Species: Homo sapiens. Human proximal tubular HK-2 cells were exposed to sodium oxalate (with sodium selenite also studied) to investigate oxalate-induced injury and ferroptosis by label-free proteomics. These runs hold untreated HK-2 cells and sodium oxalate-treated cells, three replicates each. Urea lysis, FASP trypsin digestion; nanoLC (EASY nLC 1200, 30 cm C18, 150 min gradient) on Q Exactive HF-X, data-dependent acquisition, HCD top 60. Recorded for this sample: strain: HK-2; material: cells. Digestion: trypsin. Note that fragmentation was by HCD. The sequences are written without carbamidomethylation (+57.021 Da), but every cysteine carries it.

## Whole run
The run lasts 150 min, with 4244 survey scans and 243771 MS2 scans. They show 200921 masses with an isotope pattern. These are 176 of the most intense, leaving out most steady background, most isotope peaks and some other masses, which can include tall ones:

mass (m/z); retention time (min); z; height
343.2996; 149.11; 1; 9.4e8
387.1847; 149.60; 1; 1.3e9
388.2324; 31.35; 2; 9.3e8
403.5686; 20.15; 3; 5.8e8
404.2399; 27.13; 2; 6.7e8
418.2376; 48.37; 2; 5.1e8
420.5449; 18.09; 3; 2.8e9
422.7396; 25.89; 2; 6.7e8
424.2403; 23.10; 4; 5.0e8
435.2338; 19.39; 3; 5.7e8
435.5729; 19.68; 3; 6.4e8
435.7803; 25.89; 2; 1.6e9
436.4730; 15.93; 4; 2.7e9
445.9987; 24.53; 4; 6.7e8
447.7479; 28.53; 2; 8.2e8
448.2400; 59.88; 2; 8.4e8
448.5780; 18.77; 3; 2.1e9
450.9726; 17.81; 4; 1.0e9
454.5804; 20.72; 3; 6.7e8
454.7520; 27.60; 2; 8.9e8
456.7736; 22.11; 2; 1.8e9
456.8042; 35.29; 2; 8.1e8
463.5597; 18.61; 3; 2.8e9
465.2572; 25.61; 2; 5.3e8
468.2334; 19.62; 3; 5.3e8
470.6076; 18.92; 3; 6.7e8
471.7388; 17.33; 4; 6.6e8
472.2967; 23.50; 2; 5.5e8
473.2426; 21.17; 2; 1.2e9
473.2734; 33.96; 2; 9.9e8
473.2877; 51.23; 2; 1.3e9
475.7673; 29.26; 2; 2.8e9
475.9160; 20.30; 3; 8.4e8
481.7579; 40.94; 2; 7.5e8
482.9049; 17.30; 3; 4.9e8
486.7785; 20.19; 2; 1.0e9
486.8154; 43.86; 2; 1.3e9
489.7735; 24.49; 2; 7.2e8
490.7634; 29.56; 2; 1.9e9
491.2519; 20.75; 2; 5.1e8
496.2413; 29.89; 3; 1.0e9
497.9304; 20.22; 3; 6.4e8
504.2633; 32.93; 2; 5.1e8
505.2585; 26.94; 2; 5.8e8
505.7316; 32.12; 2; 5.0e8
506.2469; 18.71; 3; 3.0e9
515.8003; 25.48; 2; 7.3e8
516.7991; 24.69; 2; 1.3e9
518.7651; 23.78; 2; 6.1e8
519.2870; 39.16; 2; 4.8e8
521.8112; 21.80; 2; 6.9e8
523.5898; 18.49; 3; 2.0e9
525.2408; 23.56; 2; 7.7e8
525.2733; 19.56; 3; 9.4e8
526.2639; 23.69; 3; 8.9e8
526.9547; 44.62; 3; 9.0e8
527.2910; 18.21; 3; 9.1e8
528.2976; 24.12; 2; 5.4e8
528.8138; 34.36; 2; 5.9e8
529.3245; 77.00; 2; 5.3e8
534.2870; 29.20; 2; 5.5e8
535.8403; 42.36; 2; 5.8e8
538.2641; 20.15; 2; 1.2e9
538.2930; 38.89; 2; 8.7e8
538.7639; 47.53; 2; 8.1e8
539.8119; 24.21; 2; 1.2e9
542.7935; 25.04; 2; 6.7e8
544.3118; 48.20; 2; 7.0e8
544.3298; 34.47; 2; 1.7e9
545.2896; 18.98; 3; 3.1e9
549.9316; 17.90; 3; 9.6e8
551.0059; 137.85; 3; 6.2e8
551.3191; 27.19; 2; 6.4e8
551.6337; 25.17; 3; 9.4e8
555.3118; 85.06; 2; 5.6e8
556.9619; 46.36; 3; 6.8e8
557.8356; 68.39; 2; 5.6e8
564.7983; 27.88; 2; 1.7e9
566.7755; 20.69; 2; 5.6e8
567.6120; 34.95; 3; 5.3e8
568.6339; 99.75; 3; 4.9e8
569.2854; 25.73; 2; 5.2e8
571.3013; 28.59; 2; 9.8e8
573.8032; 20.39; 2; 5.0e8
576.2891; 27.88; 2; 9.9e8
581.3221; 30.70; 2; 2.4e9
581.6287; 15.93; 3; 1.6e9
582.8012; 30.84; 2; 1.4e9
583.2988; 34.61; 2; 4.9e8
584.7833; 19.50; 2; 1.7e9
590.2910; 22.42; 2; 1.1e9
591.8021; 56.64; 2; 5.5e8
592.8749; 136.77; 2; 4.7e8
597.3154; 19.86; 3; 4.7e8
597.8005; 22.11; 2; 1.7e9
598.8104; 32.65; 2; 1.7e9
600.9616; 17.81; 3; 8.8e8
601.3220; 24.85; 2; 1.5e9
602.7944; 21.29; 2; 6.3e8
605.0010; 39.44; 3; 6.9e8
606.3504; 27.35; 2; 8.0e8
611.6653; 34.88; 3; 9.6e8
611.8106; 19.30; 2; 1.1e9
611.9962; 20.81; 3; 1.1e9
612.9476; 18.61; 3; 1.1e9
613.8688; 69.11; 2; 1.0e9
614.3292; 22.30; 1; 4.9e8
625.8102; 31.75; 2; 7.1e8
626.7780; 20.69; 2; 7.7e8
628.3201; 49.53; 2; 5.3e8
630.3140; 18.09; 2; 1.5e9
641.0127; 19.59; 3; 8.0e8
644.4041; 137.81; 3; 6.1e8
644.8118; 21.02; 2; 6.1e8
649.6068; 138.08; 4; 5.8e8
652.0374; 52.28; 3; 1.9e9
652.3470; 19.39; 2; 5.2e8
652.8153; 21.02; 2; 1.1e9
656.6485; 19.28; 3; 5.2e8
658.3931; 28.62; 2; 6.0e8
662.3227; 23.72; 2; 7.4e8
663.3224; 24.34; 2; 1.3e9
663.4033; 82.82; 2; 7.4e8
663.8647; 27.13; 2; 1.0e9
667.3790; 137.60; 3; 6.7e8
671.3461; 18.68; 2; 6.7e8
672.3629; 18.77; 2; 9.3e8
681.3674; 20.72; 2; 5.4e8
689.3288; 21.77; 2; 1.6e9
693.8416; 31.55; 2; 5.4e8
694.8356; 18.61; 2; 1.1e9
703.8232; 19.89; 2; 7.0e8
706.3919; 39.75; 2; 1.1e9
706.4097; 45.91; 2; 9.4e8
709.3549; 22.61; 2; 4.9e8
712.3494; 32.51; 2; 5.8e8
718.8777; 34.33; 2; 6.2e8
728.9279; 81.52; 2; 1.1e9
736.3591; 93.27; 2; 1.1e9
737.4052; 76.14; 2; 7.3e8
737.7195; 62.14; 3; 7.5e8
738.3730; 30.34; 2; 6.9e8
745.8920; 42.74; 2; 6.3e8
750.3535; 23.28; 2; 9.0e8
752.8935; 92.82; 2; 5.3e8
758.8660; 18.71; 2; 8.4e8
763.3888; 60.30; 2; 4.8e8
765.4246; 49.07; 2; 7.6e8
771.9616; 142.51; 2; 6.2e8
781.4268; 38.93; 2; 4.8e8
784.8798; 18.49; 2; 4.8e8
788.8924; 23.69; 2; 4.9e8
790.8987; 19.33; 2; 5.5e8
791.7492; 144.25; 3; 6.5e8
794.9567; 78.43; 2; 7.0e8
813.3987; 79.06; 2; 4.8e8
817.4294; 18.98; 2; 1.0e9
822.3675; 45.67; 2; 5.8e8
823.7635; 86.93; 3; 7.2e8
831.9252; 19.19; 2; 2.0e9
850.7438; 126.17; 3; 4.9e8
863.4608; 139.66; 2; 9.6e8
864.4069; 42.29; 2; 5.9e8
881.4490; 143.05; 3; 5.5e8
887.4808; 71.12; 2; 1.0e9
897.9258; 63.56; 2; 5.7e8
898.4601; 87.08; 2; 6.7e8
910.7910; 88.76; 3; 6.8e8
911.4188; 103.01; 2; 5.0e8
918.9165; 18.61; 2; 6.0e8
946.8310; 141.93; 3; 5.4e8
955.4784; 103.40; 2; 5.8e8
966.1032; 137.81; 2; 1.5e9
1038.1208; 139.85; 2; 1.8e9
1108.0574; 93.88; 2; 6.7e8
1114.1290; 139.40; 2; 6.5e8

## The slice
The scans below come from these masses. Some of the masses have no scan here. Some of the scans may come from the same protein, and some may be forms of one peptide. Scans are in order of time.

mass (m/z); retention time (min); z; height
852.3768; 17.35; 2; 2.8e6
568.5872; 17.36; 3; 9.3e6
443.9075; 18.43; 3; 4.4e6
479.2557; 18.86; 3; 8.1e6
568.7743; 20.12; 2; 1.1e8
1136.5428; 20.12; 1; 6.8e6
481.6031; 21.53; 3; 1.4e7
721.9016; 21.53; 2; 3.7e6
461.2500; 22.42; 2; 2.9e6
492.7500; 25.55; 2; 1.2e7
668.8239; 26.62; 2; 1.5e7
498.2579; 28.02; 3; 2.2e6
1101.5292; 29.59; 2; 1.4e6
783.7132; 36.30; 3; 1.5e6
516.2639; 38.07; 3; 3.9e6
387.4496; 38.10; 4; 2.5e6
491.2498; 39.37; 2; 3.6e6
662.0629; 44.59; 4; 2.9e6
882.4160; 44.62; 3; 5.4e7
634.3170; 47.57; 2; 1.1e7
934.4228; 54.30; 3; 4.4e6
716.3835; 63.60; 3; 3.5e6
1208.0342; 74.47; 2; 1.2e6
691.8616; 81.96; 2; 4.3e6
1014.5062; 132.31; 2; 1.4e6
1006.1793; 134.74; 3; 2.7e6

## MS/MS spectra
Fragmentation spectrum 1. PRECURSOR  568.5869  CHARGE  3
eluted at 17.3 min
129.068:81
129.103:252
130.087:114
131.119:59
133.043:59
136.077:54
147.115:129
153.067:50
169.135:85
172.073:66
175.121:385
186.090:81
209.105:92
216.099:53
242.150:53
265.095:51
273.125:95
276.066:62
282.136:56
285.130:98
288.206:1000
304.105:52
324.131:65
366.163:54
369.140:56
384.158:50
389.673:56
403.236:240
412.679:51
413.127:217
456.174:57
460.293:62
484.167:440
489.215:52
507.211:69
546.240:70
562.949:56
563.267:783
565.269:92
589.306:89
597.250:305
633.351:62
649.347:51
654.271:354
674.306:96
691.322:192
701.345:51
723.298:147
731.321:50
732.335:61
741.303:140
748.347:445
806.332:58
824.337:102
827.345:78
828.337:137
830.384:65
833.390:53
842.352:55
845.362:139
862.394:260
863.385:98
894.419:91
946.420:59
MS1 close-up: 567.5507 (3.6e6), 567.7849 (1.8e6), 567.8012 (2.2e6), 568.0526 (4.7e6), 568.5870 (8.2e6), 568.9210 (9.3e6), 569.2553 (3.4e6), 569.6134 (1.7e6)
Labelled peaks:
imm. C(cam) 133.043
internal NG 172.073
y1 175.121
internal GQ 186.090
internal HA 209.105
internal TN 216.099
internal ALG 242.150
b2 276.066
y4^2 282.136
y2 288.206
y6-NH3^2 366.163
y3 403.236
b8-H2O^2 412.679
b3 413.127
b4 484.167
b10^2 507.211
y4-NH3 546.240
y4 563.267
b5 597.250
b6 654.271
y5-NH3 674.306
y5 691.322
b7-H2O 723.298
y6-NH3 731.321
b7 741.303
y6 748.347
b8-H2O 824.337
b8 842.352
y7-NH3 845.362
y7 862.394
y8-NH3 946.420
Peptide call: DCHALGSTNGQCDIR
Probability correct: 99%
Source protein: Laminin subunit gamma-1 (LAMC1, P11047)

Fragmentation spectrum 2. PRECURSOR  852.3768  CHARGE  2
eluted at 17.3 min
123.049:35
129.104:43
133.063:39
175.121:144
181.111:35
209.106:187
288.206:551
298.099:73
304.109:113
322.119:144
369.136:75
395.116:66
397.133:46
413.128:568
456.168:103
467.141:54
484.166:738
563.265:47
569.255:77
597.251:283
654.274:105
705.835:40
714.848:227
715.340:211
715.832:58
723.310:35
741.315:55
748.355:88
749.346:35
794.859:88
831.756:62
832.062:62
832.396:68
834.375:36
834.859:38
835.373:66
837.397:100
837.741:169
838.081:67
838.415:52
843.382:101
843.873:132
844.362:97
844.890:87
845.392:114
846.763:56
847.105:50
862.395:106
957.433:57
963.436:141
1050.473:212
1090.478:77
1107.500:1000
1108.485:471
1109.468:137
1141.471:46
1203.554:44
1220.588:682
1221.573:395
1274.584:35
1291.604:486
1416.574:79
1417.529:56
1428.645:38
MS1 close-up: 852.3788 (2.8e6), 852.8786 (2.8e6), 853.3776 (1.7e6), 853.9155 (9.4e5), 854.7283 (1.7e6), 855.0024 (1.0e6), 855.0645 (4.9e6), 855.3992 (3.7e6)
The same neutral mass as scan 1, in a different charge state and at about the same time. Shared peaks include scan 1's b5, b6, b7, y1, y2, y4, y6 and y7.
Labelled peaks:
y1 175.121
internal HA-CO 181.111
internal HA 209.106
y2 288.206
internal CH 298.099
internal CHA 369.136
b3-H2O 395.116
b3 413.128
a4 456.168
b4 484.166
y4 563.265
a5 569.255
b5 597.251
b6 654.274
y13-H2O^2 705.835
y13^2 714.848
b7 741.315
y6 748.355
y14^2 794.859
precursor-H2O^2 843.382
precursor-NH3^2 843.873
y7 862.395
y8 963.436
y9 1050.473
y10-NH3 1090.478
y10 1107.500
b11 1141.471
y11-NH3 1203.554
y11 1220.588
y12-NH3 1274.584
y12 1291.604
Peptide call: DCHALGSTNGQCDIR
Probability correct: 99%
Source protein: Laminin subunit gamma-1 (LAMC1, P11047)

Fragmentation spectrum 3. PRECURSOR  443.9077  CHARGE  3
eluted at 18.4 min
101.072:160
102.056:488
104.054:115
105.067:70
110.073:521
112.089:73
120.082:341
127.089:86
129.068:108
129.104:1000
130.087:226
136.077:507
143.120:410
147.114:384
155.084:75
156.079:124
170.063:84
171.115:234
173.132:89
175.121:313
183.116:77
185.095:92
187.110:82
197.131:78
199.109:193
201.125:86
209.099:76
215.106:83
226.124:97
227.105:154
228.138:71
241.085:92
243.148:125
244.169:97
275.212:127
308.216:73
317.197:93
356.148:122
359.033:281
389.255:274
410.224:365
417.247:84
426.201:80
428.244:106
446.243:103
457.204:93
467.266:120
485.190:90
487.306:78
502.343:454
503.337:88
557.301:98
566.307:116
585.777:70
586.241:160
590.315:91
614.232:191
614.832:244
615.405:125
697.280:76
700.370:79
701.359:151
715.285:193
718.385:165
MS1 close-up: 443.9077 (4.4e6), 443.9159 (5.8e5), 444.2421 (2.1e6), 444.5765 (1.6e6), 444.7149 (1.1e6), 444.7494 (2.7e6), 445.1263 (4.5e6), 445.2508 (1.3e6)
Labelled peaks:
imm. E 102.056
y1-H2O 129.104
y1-NH3 130.087
y1 147.114
a2 171.115
b2 199.109
y2 275.212
y5^2 308.216
internal PEE 356.148
y3 389.255
y10^3 410.224
internal PEEE 485.190
y4 502.343
y9-H2O^2 557.301
y9^2 566.307
b5 586.241
y10^2 614.832
b6-H2O 697.280
b6 715.285
Peptide call: TPEEEEILNKK
Probability correct: 99%
Source protein: Small ribosomal subunit protein eS8 (RPS8, P62241)

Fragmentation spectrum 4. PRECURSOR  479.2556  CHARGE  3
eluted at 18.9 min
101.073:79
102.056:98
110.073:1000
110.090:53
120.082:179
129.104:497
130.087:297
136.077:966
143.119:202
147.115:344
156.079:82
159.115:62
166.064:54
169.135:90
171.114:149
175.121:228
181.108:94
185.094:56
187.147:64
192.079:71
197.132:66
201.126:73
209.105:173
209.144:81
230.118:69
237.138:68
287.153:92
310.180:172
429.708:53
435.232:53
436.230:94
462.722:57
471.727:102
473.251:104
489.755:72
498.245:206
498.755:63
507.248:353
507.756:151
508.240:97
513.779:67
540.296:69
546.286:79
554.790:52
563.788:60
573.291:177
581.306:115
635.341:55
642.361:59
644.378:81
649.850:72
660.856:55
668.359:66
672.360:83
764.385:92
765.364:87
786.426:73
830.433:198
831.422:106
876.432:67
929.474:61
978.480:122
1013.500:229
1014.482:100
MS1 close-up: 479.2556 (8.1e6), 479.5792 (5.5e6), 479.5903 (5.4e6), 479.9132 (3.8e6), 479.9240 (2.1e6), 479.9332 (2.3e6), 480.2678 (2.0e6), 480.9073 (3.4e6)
Labelled peaks:
imm. E 102.056
imm. H 110.073
imm. F 120.082
y1-H2O 129.104
y1-NH3 130.087
imm. Y 136.077
y1 147.115
y2 310.180
b8-H2O^2 462.722
b8^2 471.727
precursor-H2O^3 473.251
b9-H2O^2 498.245
b9^2 507.248
b10-H2O^2 554.790
b10^2 563.788
y11^2 649.850
b9 1013.500
Peptide call: HTSRPESFAIYK
Probability correct: 65%
Source protein: Laminin subunit gamma-1 (LAMC1, P11047) (or a close relative), if the peptide is right

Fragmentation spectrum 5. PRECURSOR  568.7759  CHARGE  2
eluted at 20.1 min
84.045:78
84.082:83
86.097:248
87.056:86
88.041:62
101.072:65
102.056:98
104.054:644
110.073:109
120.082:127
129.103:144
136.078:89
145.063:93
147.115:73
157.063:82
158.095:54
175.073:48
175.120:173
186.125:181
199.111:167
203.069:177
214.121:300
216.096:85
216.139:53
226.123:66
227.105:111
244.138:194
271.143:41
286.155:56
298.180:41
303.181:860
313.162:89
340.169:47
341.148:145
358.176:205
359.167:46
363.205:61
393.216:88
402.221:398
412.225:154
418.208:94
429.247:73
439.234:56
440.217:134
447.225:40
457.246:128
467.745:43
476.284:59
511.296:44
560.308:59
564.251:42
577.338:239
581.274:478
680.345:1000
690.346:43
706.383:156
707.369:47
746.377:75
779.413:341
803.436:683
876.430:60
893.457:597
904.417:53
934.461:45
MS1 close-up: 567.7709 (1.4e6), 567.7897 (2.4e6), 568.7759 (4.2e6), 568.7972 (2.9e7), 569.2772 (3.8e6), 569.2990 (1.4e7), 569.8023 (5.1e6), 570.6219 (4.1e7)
Labelled peaks:
imm. E-H2O 84.045
imm. L/I 86.097
imm. D 88.041
imm. E 102.056
imm. M 104.054
y1-NH3 158.095
a2 175.073
y1 175.120
b2 203.069
y2-H2O 244.138
y3 363.205
y7-H2O^2 393.216
y7^2 402.221
y8^2 467.745
y4 476.284
y5-NH3 560.308
y5 577.338
y6 706.383
y7 803.436
y8 934.461
Peptide call: SDMPETITSR
Probability correct: 99%
Source protein: Signal peptide peptidase (HM13, Q8TCT9)

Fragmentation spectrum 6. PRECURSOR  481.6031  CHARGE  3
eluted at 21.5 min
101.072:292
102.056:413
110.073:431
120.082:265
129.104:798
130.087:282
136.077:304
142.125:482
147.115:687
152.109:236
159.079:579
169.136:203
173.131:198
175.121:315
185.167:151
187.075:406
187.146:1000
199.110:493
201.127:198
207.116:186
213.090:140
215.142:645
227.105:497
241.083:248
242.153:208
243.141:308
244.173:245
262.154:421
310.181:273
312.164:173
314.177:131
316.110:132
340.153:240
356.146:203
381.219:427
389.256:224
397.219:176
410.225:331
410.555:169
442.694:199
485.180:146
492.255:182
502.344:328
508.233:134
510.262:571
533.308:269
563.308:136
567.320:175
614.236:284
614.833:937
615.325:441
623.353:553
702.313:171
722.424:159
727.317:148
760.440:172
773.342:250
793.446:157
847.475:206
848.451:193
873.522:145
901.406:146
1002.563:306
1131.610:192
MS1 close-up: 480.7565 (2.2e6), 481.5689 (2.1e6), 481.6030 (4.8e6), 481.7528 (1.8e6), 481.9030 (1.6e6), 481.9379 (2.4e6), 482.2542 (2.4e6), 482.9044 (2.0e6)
Relative to scan 3, the neutral mass is about 113.09 Da heavier. The peaks in common include scan 3's y1, y3, y4, y10^2 and y10^3.
Labelled peaks:
imm. E 102.056
y1-H2O 129.104
y1-NH3 130.087
y1 147.115
a2 187.146
b2 215.142
y3 389.256
y10^3 410.225
y4 502.344
internal PEEEE 614.236
y10^2 614.833
y7 873.522
y8 1002.563
y9 1131.610
Peptide call: LTPEEEEILNKK
Probability correct: 99%
Source protein: Small ribosomal subunit protein eS8 (RPS8, P62241)

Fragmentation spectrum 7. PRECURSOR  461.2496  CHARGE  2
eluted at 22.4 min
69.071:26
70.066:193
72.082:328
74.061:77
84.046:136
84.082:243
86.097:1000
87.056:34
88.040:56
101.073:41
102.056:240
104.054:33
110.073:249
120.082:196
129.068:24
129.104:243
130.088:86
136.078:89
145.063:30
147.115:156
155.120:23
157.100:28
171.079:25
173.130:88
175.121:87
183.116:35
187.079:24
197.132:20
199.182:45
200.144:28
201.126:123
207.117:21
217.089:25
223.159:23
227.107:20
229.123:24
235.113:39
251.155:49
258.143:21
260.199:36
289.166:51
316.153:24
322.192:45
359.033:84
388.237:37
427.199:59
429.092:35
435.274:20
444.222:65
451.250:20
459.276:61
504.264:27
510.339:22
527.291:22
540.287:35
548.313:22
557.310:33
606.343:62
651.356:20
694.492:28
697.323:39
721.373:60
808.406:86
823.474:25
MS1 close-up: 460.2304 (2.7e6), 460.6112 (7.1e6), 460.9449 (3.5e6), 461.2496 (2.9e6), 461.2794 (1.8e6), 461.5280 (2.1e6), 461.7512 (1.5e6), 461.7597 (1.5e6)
Labelled peaks:
imm. V 72.082
imm. L/I 86.097
imm. D 88.040
imm. F 120.082
internal VG-CO 129.104
internal VG 157.100
a2 173.130
y1 175.121
b2-H2O 183.116
b2 201.126
y3 289.166
b3 316.153
y4 388.237
y5 459.276
y6 606.343
y7 721.373
y8 808.406
Peptide call: ISDFAVGGR
Probability correct: 95%
Source protein: Laminin subunit gamma-1 (LAMC1, P11047)

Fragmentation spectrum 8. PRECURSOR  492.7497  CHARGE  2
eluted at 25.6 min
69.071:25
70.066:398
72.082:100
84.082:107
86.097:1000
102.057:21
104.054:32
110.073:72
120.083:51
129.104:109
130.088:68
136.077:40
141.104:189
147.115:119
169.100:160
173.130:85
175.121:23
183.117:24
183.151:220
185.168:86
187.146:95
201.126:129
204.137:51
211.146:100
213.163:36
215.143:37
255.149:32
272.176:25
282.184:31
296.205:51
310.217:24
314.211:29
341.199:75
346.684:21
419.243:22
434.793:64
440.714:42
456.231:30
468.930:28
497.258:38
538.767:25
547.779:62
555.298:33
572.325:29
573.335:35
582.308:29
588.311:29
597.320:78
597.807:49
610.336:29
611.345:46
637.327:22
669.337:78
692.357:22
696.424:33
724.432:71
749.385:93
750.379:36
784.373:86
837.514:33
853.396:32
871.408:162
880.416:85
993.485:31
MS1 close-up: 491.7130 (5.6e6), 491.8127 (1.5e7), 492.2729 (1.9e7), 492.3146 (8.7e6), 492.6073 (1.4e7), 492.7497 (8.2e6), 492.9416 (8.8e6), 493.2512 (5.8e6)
Labelled peaks:
imm. P 70.066
imm. L/I 86.097
imm. F 120.083
imm. Y 136.077
a2 173.130
y1 175.121
b2-H2O 183.117
b2 201.126
y2-NH3 255.149
y2 272.176
y3 419.243
y4 582.308
y5 669.337
y6 784.373
y7-H2O 853.396
y7 871.408
Peptide call: ISDSYFPR
Probability correct: 99%
Source protein: Laminin subunit gamma-1 (LAMC1, P11047)

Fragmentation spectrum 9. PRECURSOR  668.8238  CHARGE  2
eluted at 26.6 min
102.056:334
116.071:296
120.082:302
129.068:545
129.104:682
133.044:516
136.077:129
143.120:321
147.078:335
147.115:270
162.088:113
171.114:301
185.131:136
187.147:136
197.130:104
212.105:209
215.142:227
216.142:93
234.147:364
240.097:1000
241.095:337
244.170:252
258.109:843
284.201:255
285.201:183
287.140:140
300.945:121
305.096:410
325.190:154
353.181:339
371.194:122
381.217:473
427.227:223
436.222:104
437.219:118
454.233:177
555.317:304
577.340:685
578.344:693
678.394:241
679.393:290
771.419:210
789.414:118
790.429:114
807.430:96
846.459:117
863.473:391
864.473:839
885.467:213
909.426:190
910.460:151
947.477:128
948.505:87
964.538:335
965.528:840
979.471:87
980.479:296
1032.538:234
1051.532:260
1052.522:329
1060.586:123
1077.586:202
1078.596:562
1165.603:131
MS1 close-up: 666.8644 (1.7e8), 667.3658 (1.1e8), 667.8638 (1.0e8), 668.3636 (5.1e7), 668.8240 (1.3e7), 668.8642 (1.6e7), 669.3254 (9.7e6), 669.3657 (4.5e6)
Labelled peaks:
imm. E 102.056
y1 116.071
imm. F 120.082
imm. C(cam) 133.044
y2 244.170
b3 305.096
y5-H2O 555.317
y7 771.419
y8 885.467
y9 1032.538
Peptide call: SGCFNTPSIEKP
Probability correct: 75%
Source protein: Laminin subunit gamma-1 (LAMC1, P11047), if the peptide is right

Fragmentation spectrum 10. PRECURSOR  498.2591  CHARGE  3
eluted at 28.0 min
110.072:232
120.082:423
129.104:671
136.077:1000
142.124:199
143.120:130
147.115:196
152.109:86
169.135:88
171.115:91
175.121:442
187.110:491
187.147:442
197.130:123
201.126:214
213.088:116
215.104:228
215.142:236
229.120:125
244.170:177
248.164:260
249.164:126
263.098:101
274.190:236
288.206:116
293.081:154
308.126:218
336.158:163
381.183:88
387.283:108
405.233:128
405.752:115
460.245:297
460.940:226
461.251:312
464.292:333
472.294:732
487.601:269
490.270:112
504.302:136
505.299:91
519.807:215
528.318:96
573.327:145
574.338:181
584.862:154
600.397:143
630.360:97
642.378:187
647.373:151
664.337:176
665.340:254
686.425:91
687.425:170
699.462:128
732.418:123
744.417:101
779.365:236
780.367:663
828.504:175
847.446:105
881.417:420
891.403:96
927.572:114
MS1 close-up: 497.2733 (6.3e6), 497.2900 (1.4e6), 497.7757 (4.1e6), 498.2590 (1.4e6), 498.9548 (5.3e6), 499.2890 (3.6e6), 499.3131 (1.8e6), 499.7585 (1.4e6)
Labelled peaks:
imm. Y 136.077
y1 175.121
a2 187.110
b2 215.104
y2 274.190
y5 630.360
Peptide call: DVVYNASNNELVR
Probability correct: 35%
Source protein: Small ribosomal subunit protein eS8 (RPS8, P62241), if the peptide is right

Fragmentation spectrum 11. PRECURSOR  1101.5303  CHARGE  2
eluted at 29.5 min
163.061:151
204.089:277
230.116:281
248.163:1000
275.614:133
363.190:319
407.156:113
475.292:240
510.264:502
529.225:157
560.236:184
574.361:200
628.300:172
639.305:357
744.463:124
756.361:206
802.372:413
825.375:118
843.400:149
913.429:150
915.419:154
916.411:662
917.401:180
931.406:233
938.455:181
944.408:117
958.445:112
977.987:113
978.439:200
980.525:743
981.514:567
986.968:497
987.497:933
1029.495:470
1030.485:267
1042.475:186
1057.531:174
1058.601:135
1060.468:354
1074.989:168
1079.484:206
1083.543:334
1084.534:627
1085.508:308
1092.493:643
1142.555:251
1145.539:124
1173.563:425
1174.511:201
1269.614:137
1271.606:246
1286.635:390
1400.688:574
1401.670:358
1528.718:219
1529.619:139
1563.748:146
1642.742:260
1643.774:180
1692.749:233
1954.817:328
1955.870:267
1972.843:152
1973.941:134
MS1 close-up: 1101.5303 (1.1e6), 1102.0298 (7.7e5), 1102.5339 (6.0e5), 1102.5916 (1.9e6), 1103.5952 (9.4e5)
Labelled peaks:
b2 230.116
y2 248.163
y3 363.190
internal NYE 407.156
y4 510.264
b6 560.236
y5 639.305
y12-NH3^2 756.361
b8 802.372
y7 916.411
b9 931.406
y16^2 958.445
y17-NH3^2 978.439
y17^2 986.968
y8 1029.495
y18-NH3^2 1042.475
b10 1060.468
precursor-H2O^2 1092.493
y9 1142.555
b11 1173.563
b12-NH3 1269.614
y10 1271.606
b12 1286.635
b13 1400.688
b14 1563.748
b15 1692.749
y17-NH3 1955.870
Peptide call: TQGSGENKEEIINYEFDTK
Probability correct: 99%
Source protein: Signal peptide peptidase (HM13, Q8TCT9)

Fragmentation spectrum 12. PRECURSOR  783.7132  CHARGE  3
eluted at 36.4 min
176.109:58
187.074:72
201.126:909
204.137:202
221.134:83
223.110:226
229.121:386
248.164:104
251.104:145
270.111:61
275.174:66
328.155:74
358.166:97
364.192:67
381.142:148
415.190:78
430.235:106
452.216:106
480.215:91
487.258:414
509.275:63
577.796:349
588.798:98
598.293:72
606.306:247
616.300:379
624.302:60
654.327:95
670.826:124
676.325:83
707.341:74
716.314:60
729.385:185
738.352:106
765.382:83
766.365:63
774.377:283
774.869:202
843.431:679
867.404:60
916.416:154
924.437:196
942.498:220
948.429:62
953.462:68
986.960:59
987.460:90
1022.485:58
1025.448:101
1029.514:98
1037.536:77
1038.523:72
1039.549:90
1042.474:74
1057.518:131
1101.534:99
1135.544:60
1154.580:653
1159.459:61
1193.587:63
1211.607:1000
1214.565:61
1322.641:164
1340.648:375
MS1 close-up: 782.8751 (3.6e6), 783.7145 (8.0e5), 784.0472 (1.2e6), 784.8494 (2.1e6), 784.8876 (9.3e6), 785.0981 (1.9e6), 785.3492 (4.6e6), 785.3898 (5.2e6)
Labelled peaks:
a2 221.134
y2 248.164
b14-H2O^2 765.382
b14^2 774.377
y7 916.416
y17^2 986.960
y17^2 isotope 987.460
y8 1029.514
b18-H2O^2 1042.474
y19^2 1101.534
Peptide call: FTQGSGENKEEIINYEFDTK
Probability correct: 50%
Source protein: Signal peptide peptidase (HM13, Q8TCT9), if the peptide is right

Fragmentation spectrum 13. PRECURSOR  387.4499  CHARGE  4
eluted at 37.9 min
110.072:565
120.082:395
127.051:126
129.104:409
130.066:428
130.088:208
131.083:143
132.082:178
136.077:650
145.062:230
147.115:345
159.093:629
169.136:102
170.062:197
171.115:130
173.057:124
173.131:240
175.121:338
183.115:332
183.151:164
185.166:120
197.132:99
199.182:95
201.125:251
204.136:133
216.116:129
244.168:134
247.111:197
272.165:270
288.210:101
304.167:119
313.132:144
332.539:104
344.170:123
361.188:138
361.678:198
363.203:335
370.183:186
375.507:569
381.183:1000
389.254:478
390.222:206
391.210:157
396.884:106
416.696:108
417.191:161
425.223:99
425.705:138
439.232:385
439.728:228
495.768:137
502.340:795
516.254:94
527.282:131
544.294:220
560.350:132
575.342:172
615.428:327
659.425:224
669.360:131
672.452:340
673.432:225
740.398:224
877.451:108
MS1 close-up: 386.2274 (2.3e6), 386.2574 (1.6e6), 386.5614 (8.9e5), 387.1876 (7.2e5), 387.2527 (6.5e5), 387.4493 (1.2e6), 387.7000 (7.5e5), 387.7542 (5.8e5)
Labelled peaks:
imm. H 110.072
y1-H2O 129.104
y1-NH3 130.088
a2 145.062
y1 147.115
imm. W 159.093
b2 173.057
y2 204.136
y10^3 363.203
y3 390.222
y11^3 396.884
y8^2 439.232
y9^2 495.768
y4 527.282
y10^2 544.294
y6 669.360
y7 740.398
y8 877.451
Peptide call: DGWTPLHAAAHWGK
Probability correct: 99%
Source protein: Protein phosphatase 1 regulatory subunit 12A (PPP1R12A, O14974)

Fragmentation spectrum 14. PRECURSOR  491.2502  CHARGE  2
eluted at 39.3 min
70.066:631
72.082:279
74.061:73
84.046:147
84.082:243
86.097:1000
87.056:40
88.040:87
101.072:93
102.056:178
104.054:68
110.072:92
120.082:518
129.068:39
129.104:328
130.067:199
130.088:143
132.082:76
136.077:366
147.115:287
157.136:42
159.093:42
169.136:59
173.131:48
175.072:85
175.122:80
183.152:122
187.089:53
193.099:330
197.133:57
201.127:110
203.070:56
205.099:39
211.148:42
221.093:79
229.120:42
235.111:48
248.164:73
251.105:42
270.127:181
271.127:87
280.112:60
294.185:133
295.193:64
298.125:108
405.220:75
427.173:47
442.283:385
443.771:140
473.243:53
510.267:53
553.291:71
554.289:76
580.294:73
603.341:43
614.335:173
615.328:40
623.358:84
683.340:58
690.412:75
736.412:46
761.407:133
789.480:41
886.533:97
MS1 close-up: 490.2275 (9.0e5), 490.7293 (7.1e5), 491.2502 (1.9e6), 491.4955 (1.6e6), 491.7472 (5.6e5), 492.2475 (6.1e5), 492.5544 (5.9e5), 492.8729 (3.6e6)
Labelled peaks:
imm. P 70.066
imm. L/I 86.097
imm. D 88.040
imm. F 120.082
imm. Y 136.077
y1 175.122
internal PL-CO 183.152
a2 193.099
internal FG 205.099
internal PL 211.148
b2 221.093
y4 442.283
y6 614.335
y7 761.407
Peptide call: GYFGDPLGR
Probability correct: 55%
Source protein: Laminin subunit gamma-1 (LAMC1, P11047), if the peptide is right

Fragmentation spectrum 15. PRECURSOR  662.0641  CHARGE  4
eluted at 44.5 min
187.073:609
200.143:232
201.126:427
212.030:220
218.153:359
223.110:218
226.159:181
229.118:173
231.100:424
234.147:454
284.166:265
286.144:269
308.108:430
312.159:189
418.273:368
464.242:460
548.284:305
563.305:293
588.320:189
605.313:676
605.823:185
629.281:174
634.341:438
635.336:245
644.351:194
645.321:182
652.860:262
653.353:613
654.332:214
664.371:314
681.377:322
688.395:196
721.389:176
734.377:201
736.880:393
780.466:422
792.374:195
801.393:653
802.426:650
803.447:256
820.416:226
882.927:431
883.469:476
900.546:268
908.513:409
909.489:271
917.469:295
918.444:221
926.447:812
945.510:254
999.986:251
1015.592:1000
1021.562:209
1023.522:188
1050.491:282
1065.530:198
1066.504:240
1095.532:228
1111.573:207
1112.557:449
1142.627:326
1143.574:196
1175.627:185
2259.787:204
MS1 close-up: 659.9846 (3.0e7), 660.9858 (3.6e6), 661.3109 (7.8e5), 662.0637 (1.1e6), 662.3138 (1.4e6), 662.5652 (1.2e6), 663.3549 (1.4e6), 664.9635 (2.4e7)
Labelled peaks:
b2 187.073
y2 234.147
b3 286.144
y4 464.242
y5 563.305
y6 634.341
y14^2 736.880
y15-H2O^2 792.374
y15^2 801.393
y8 802.426
y16^2 882.927
y9 917.469
y17^2 926.447
y18^2 999.986
y11 1142.627
Peptide call: GEVTEMFSYEESNPKDPAAVTESK
Probability correct: 99%
Source protein: Signal peptide peptidase (HM13, Q8TCT9)

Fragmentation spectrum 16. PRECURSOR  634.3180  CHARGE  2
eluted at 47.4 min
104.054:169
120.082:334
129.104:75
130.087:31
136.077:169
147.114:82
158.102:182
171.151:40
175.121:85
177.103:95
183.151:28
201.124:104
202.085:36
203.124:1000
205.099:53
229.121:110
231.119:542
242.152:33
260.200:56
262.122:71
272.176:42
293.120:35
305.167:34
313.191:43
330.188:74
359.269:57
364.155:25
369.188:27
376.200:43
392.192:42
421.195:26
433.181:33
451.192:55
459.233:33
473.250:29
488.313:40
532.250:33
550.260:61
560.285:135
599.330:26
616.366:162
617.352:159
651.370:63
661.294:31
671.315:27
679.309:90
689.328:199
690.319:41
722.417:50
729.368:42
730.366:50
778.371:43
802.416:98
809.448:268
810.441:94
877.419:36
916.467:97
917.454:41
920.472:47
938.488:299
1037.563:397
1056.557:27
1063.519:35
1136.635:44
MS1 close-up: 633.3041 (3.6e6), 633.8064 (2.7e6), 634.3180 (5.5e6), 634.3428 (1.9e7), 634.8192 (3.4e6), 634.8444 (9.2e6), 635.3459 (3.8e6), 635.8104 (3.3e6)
Labelled peaks:
imm. F 120.082
y1 175.121
a2 177.103
b2 205.099
y2 272.176
y3-NH3 369.188
y4 473.250
y5 560.285
y6-H2O 671.315
y6 689.328
b6-H2O 690.319
y7 802.416
y8 916.467
y9 1063.519
Peptide call: GFFNLESSNPR
Probability correct: 95%
Source protein: Laminin subunit gamma-1 (LAMC1, P11047)

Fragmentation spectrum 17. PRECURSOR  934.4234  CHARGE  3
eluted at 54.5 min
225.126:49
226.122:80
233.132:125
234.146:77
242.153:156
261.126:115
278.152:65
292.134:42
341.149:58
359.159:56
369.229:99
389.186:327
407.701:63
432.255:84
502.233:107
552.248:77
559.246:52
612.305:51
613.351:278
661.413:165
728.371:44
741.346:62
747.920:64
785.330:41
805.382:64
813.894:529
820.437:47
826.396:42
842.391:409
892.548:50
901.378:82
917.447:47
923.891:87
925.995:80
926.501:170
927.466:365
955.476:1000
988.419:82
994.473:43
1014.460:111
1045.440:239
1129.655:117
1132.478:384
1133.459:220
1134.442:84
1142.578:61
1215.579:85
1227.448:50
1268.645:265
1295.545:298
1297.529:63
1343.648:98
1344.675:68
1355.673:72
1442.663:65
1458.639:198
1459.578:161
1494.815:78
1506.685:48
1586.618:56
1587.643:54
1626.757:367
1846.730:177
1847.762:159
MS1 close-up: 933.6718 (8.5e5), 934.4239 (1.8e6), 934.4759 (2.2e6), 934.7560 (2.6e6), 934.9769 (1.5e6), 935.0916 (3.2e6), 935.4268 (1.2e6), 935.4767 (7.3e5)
Labelled peaks:
y2 234.146
internal PYQ 389.186
b4 502.233
internal PYQY 552.248
b5 559.246
y5 612.305
y6 741.346
y13-NH3^2 785.330
b13-H2O^2 826.396
b7 842.391
y7 901.378
y15^2 923.891
b8 955.476
y8 988.419
y9 1045.440
y10 1132.478
b10 1215.579
y11 1295.545
b11 1343.648
b12 1506.685
y13 1586.618
y15 1846.730
Peptide call: TREDGPWIPYQYYSGSCENTYSK
Probability correct: 99%
Source protein: Laminin subunit gamma-1 (LAMC1, P11047)
Probably co-isolated: LQPSSSPENSLDPFPPR/2 at m/z 934.48, with b2 242.153, y3 369.229, y5 613.351, y11 1268.645, y12 1355.673

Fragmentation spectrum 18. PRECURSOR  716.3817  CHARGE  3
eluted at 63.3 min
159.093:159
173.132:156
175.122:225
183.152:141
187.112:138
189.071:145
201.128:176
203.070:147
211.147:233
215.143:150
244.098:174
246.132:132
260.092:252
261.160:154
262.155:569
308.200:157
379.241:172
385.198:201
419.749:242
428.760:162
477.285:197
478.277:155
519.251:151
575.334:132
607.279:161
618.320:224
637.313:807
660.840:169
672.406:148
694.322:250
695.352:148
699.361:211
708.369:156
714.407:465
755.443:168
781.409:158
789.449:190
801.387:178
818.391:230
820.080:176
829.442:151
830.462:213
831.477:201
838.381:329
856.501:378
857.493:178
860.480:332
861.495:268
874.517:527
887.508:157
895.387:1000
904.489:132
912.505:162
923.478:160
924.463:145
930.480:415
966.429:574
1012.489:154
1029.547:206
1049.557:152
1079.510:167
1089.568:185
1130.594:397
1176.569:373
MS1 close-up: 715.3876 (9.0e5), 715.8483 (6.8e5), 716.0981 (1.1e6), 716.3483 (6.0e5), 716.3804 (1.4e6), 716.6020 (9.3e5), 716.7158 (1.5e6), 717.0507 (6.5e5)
Labelled peaks:
y1 175.122
a2 183.152
b2 211.147
y2 262.155
internal PPL 308.200
b4 379.241
y5 607.279
y13^2 637.313
b9-H2O 856.501
b9 874.517
y9 895.387
y19-H2O^2 924.463
y10 966.429
y11 1079.510
y12 1176.569
Peptide call: LPAPPPVTTPPLAGGSSTEDSR
Probability correct: 99%
Source protein: Collagen alpha-1(XVIII) chain (COL18A1, P39060)

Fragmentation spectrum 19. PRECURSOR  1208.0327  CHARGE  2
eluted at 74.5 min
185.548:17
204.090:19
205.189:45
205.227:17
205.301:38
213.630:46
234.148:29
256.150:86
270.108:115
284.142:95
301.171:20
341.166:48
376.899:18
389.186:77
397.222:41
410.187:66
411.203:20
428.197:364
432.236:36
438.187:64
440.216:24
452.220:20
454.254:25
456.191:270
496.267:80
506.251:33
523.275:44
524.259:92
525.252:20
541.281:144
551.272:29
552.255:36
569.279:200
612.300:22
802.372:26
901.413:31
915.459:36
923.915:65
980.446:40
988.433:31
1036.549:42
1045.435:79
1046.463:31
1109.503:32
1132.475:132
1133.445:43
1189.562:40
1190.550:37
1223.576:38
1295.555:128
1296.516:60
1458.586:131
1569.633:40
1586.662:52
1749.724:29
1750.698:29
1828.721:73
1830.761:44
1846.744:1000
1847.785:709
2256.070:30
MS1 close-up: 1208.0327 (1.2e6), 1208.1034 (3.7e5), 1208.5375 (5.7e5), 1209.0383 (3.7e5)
Compared with scan 17, this peptide measures about 386.20 Da lighter. Recurring here: scan 17's y2, y5, y9, y10, y11 and y15. Moved by the same mass: scan 17's b7 to 456.191 (b4 here), b8 to 569.279 (b5 here).
Labelled peaks:
y2 234.148
b3 270.108
internal PW 284.142
internal GPW 341.166
internal PYQ 389.186
a4 428.197
b4-H2O 438.187
b4 456.191
a5 541.281
b5-H2O 551.272
b5 569.279
y5 612.300
y16^2 980.446
y9 1045.435
y10 1132.475
y11 1295.555
y12 1458.586
y13-NH3 1569.633
y13 1586.662
y14 1749.724
y15-H2O 1828.721
y15 1846.744
Peptide call: DGPWIPYQYYSGSCENTYSK
Probability correct: 99%
Source protein: Laminin subunit gamma-1 (LAMC1, P11047)

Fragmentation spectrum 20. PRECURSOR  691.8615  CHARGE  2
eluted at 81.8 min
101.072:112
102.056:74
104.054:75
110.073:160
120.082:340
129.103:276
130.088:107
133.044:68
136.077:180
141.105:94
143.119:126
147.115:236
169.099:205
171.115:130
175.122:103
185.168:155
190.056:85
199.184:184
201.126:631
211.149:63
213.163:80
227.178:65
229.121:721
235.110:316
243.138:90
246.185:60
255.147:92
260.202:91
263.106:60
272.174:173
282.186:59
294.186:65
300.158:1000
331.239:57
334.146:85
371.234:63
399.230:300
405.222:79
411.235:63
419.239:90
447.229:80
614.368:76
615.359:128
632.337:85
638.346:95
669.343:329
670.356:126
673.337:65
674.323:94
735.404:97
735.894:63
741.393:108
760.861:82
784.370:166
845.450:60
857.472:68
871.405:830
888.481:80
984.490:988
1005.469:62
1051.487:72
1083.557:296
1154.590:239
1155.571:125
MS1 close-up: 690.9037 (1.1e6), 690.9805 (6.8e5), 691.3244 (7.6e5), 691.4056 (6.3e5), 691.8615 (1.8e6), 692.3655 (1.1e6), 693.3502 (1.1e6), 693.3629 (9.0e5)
Compared with scan 8, this peptide measures about 398.22 Da heavier. The peaks in common include that scan's y1, y2, y5, y6 and y7.
Labelled peaks:
imm. F 120.082
imm. Y 136.077
internal AV-CO 143.119
internal AV 171.115
y1 175.122
internal VI-CO 185.168
a2 201.126
internal VI 213.163
b2 229.121
y2-NH3 255.147
y2 272.174
b3 300.158
a4 371.234
b4 399.230
y5 669.343
y6 784.370
y7 871.405
y8 984.490
y9 1083.557
y10 1154.590
Peptide call: DIAVISDSYFPR
Probability correct: 99%
Source protein: Laminin subunit gamma-1 (LAMC1, P11047)

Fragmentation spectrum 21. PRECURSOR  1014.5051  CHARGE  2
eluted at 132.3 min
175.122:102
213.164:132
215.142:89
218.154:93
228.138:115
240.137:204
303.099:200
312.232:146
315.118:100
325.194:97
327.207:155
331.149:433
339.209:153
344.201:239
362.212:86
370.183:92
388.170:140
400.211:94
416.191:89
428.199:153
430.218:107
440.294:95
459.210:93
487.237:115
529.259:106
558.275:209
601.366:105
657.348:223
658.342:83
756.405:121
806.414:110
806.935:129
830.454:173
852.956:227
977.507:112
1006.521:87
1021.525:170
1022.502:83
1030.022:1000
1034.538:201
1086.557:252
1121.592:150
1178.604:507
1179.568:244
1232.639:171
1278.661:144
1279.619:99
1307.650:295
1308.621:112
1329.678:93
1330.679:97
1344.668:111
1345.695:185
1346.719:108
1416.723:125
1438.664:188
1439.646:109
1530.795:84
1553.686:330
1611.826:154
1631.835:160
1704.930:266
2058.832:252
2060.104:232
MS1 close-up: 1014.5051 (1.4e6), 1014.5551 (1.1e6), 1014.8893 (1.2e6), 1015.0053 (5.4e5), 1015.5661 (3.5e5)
Labelled peaks:
y1 175.122
b2 215.142
b3-H2O 344.201
b3 362.212
y5 601.366
y7-NH3 756.405
y8 830.454
y9 977.507
y10 1034.538
y12 1178.604
y13 1307.650
y14 1438.664
y15 1553.686
Peptide call: LTFIDMEGSGFGGDLEALR
Probability correct: 90%
Source protein: Collagen alpha-1(XVIII) chain (COL18A1, P39060)

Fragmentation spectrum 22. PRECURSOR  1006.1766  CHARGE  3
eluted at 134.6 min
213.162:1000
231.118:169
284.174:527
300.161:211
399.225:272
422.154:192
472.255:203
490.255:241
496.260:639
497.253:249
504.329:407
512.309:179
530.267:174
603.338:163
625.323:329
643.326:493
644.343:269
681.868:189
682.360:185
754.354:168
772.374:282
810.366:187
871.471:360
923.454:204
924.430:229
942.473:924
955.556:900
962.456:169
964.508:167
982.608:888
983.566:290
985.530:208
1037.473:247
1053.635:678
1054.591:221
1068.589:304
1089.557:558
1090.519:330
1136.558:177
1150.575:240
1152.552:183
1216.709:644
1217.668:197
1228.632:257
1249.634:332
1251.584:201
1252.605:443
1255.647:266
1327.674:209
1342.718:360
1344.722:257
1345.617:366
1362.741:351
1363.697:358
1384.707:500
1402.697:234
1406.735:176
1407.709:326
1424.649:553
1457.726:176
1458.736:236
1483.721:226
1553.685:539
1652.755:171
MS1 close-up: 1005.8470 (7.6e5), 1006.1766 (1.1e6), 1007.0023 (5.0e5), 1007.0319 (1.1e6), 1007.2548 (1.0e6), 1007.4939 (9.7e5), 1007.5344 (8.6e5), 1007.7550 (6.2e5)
Labelled peaks:
b2 213.162
b4 399.225
y16-H2O^2 924.430
b22^2 1249.634
y21^2 1252.605
Peptide call: LVEGNPNWLQGEPPRM[+15.9949]QDLIHGQESR
Probability correct: 60%
Source protein: Nuclear receptor-interacting protein 2 (NRIP2, Q9BQI9), if the peptide is right

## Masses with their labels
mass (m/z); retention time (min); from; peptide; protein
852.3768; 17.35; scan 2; DCHALGSTNGQCDIR; LAMC1
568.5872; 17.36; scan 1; DCHALGSTNGQCDIR; LAMC1
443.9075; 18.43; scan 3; TPEEEEILNKK; RPS8
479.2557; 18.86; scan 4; HTSRPESFAIYK (uncertain); LAMC1 (or a close relative), if the peptide is right
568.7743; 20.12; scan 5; SDMPETITSR; HM13
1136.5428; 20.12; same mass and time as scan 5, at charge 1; SDMPETITSR; HM13
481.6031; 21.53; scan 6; LTPEEEEILNKK; RPS8
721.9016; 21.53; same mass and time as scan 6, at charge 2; LTPEEEEILNKK; RPS8
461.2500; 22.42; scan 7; ISDFAVGGR; LAMC1
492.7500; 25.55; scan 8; ISDSYFPR; LAMC1
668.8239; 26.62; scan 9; SGCFNTPSIEKP (uncertain); LAMC1, if the peptide is right
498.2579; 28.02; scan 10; DVVYNASNNELVR (only a guess); RPS8, if the peptide is right
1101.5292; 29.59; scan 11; TQGSGENKEEIINYEFDTK; HM13
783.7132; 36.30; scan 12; FTQGSGENKEEIINYEFDTK (only a guess); HM13, if the peptide is right
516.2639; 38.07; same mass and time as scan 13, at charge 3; DGWTPLHAAAHWGK; PPP1R12A
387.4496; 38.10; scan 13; DGWTPLHAAAHWGK; PPP1R12A
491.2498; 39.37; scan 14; GYFGDPLGR (uncertain); LAMC1, if the peptide is right
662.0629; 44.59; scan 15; GEVTEMFSYEESNPKDPAAVTESK; HM13
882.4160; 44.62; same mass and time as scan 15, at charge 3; GEVTEMFSYEESNPKDPAAVTESK; HM13
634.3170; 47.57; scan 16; GFFNLESSNPR; LAMC1
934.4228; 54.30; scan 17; TREDGPWIPYQYYSGSCENTYSK; LAMC1
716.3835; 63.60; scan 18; LPAPPPVTTPPLAGGSSTEDSR; COL18A1
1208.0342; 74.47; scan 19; DGPWIPYQYYSGSCENTYSK; LAMC1
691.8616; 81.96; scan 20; DIAVISDSYFPR; LAMC1
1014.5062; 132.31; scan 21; LTFIDMEGSGFGGDLEALR; COL18A1
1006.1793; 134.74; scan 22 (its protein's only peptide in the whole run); LVEGNPNWLQGEPPRM[+15.9949]QDLIHGQESR (uncertain); NRIP2, if the peptide is right (rests on one peptide)

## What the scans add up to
- Scans 1, 2, 7, 8, 16, 17, 19 and 20: 7 peptides of Laminin subunit gamma-1 (LAMC1, P11047). These scans cover residues 166-188, 277-285, 480-490, 546-557 and 936-950 of its 1609 residues. Scans 4, 9 and 14 may belong here too.
- Scans 3 and 6: 2 peptides of Small ribosomal subunit protein eS8 (RPS8, P62241). These scans cover residues 129-140 of its 208 residues. Scan 10 may belong here too.
- Scans 5, 11 and 15: 3 peptides of Signal peptide peptidase (HM13, Q8TCT9). These scans cover residues 64-73, 143-161 and 338-361 of its 377 residues. Scan 12 may belong here too.
- Scans 18 and 21: 2 peptides of Collagen alpha-1(XVIII) chain (COL18A1, P39060). These scans cover residues 689-710 and 881-899 of its 1754 residues.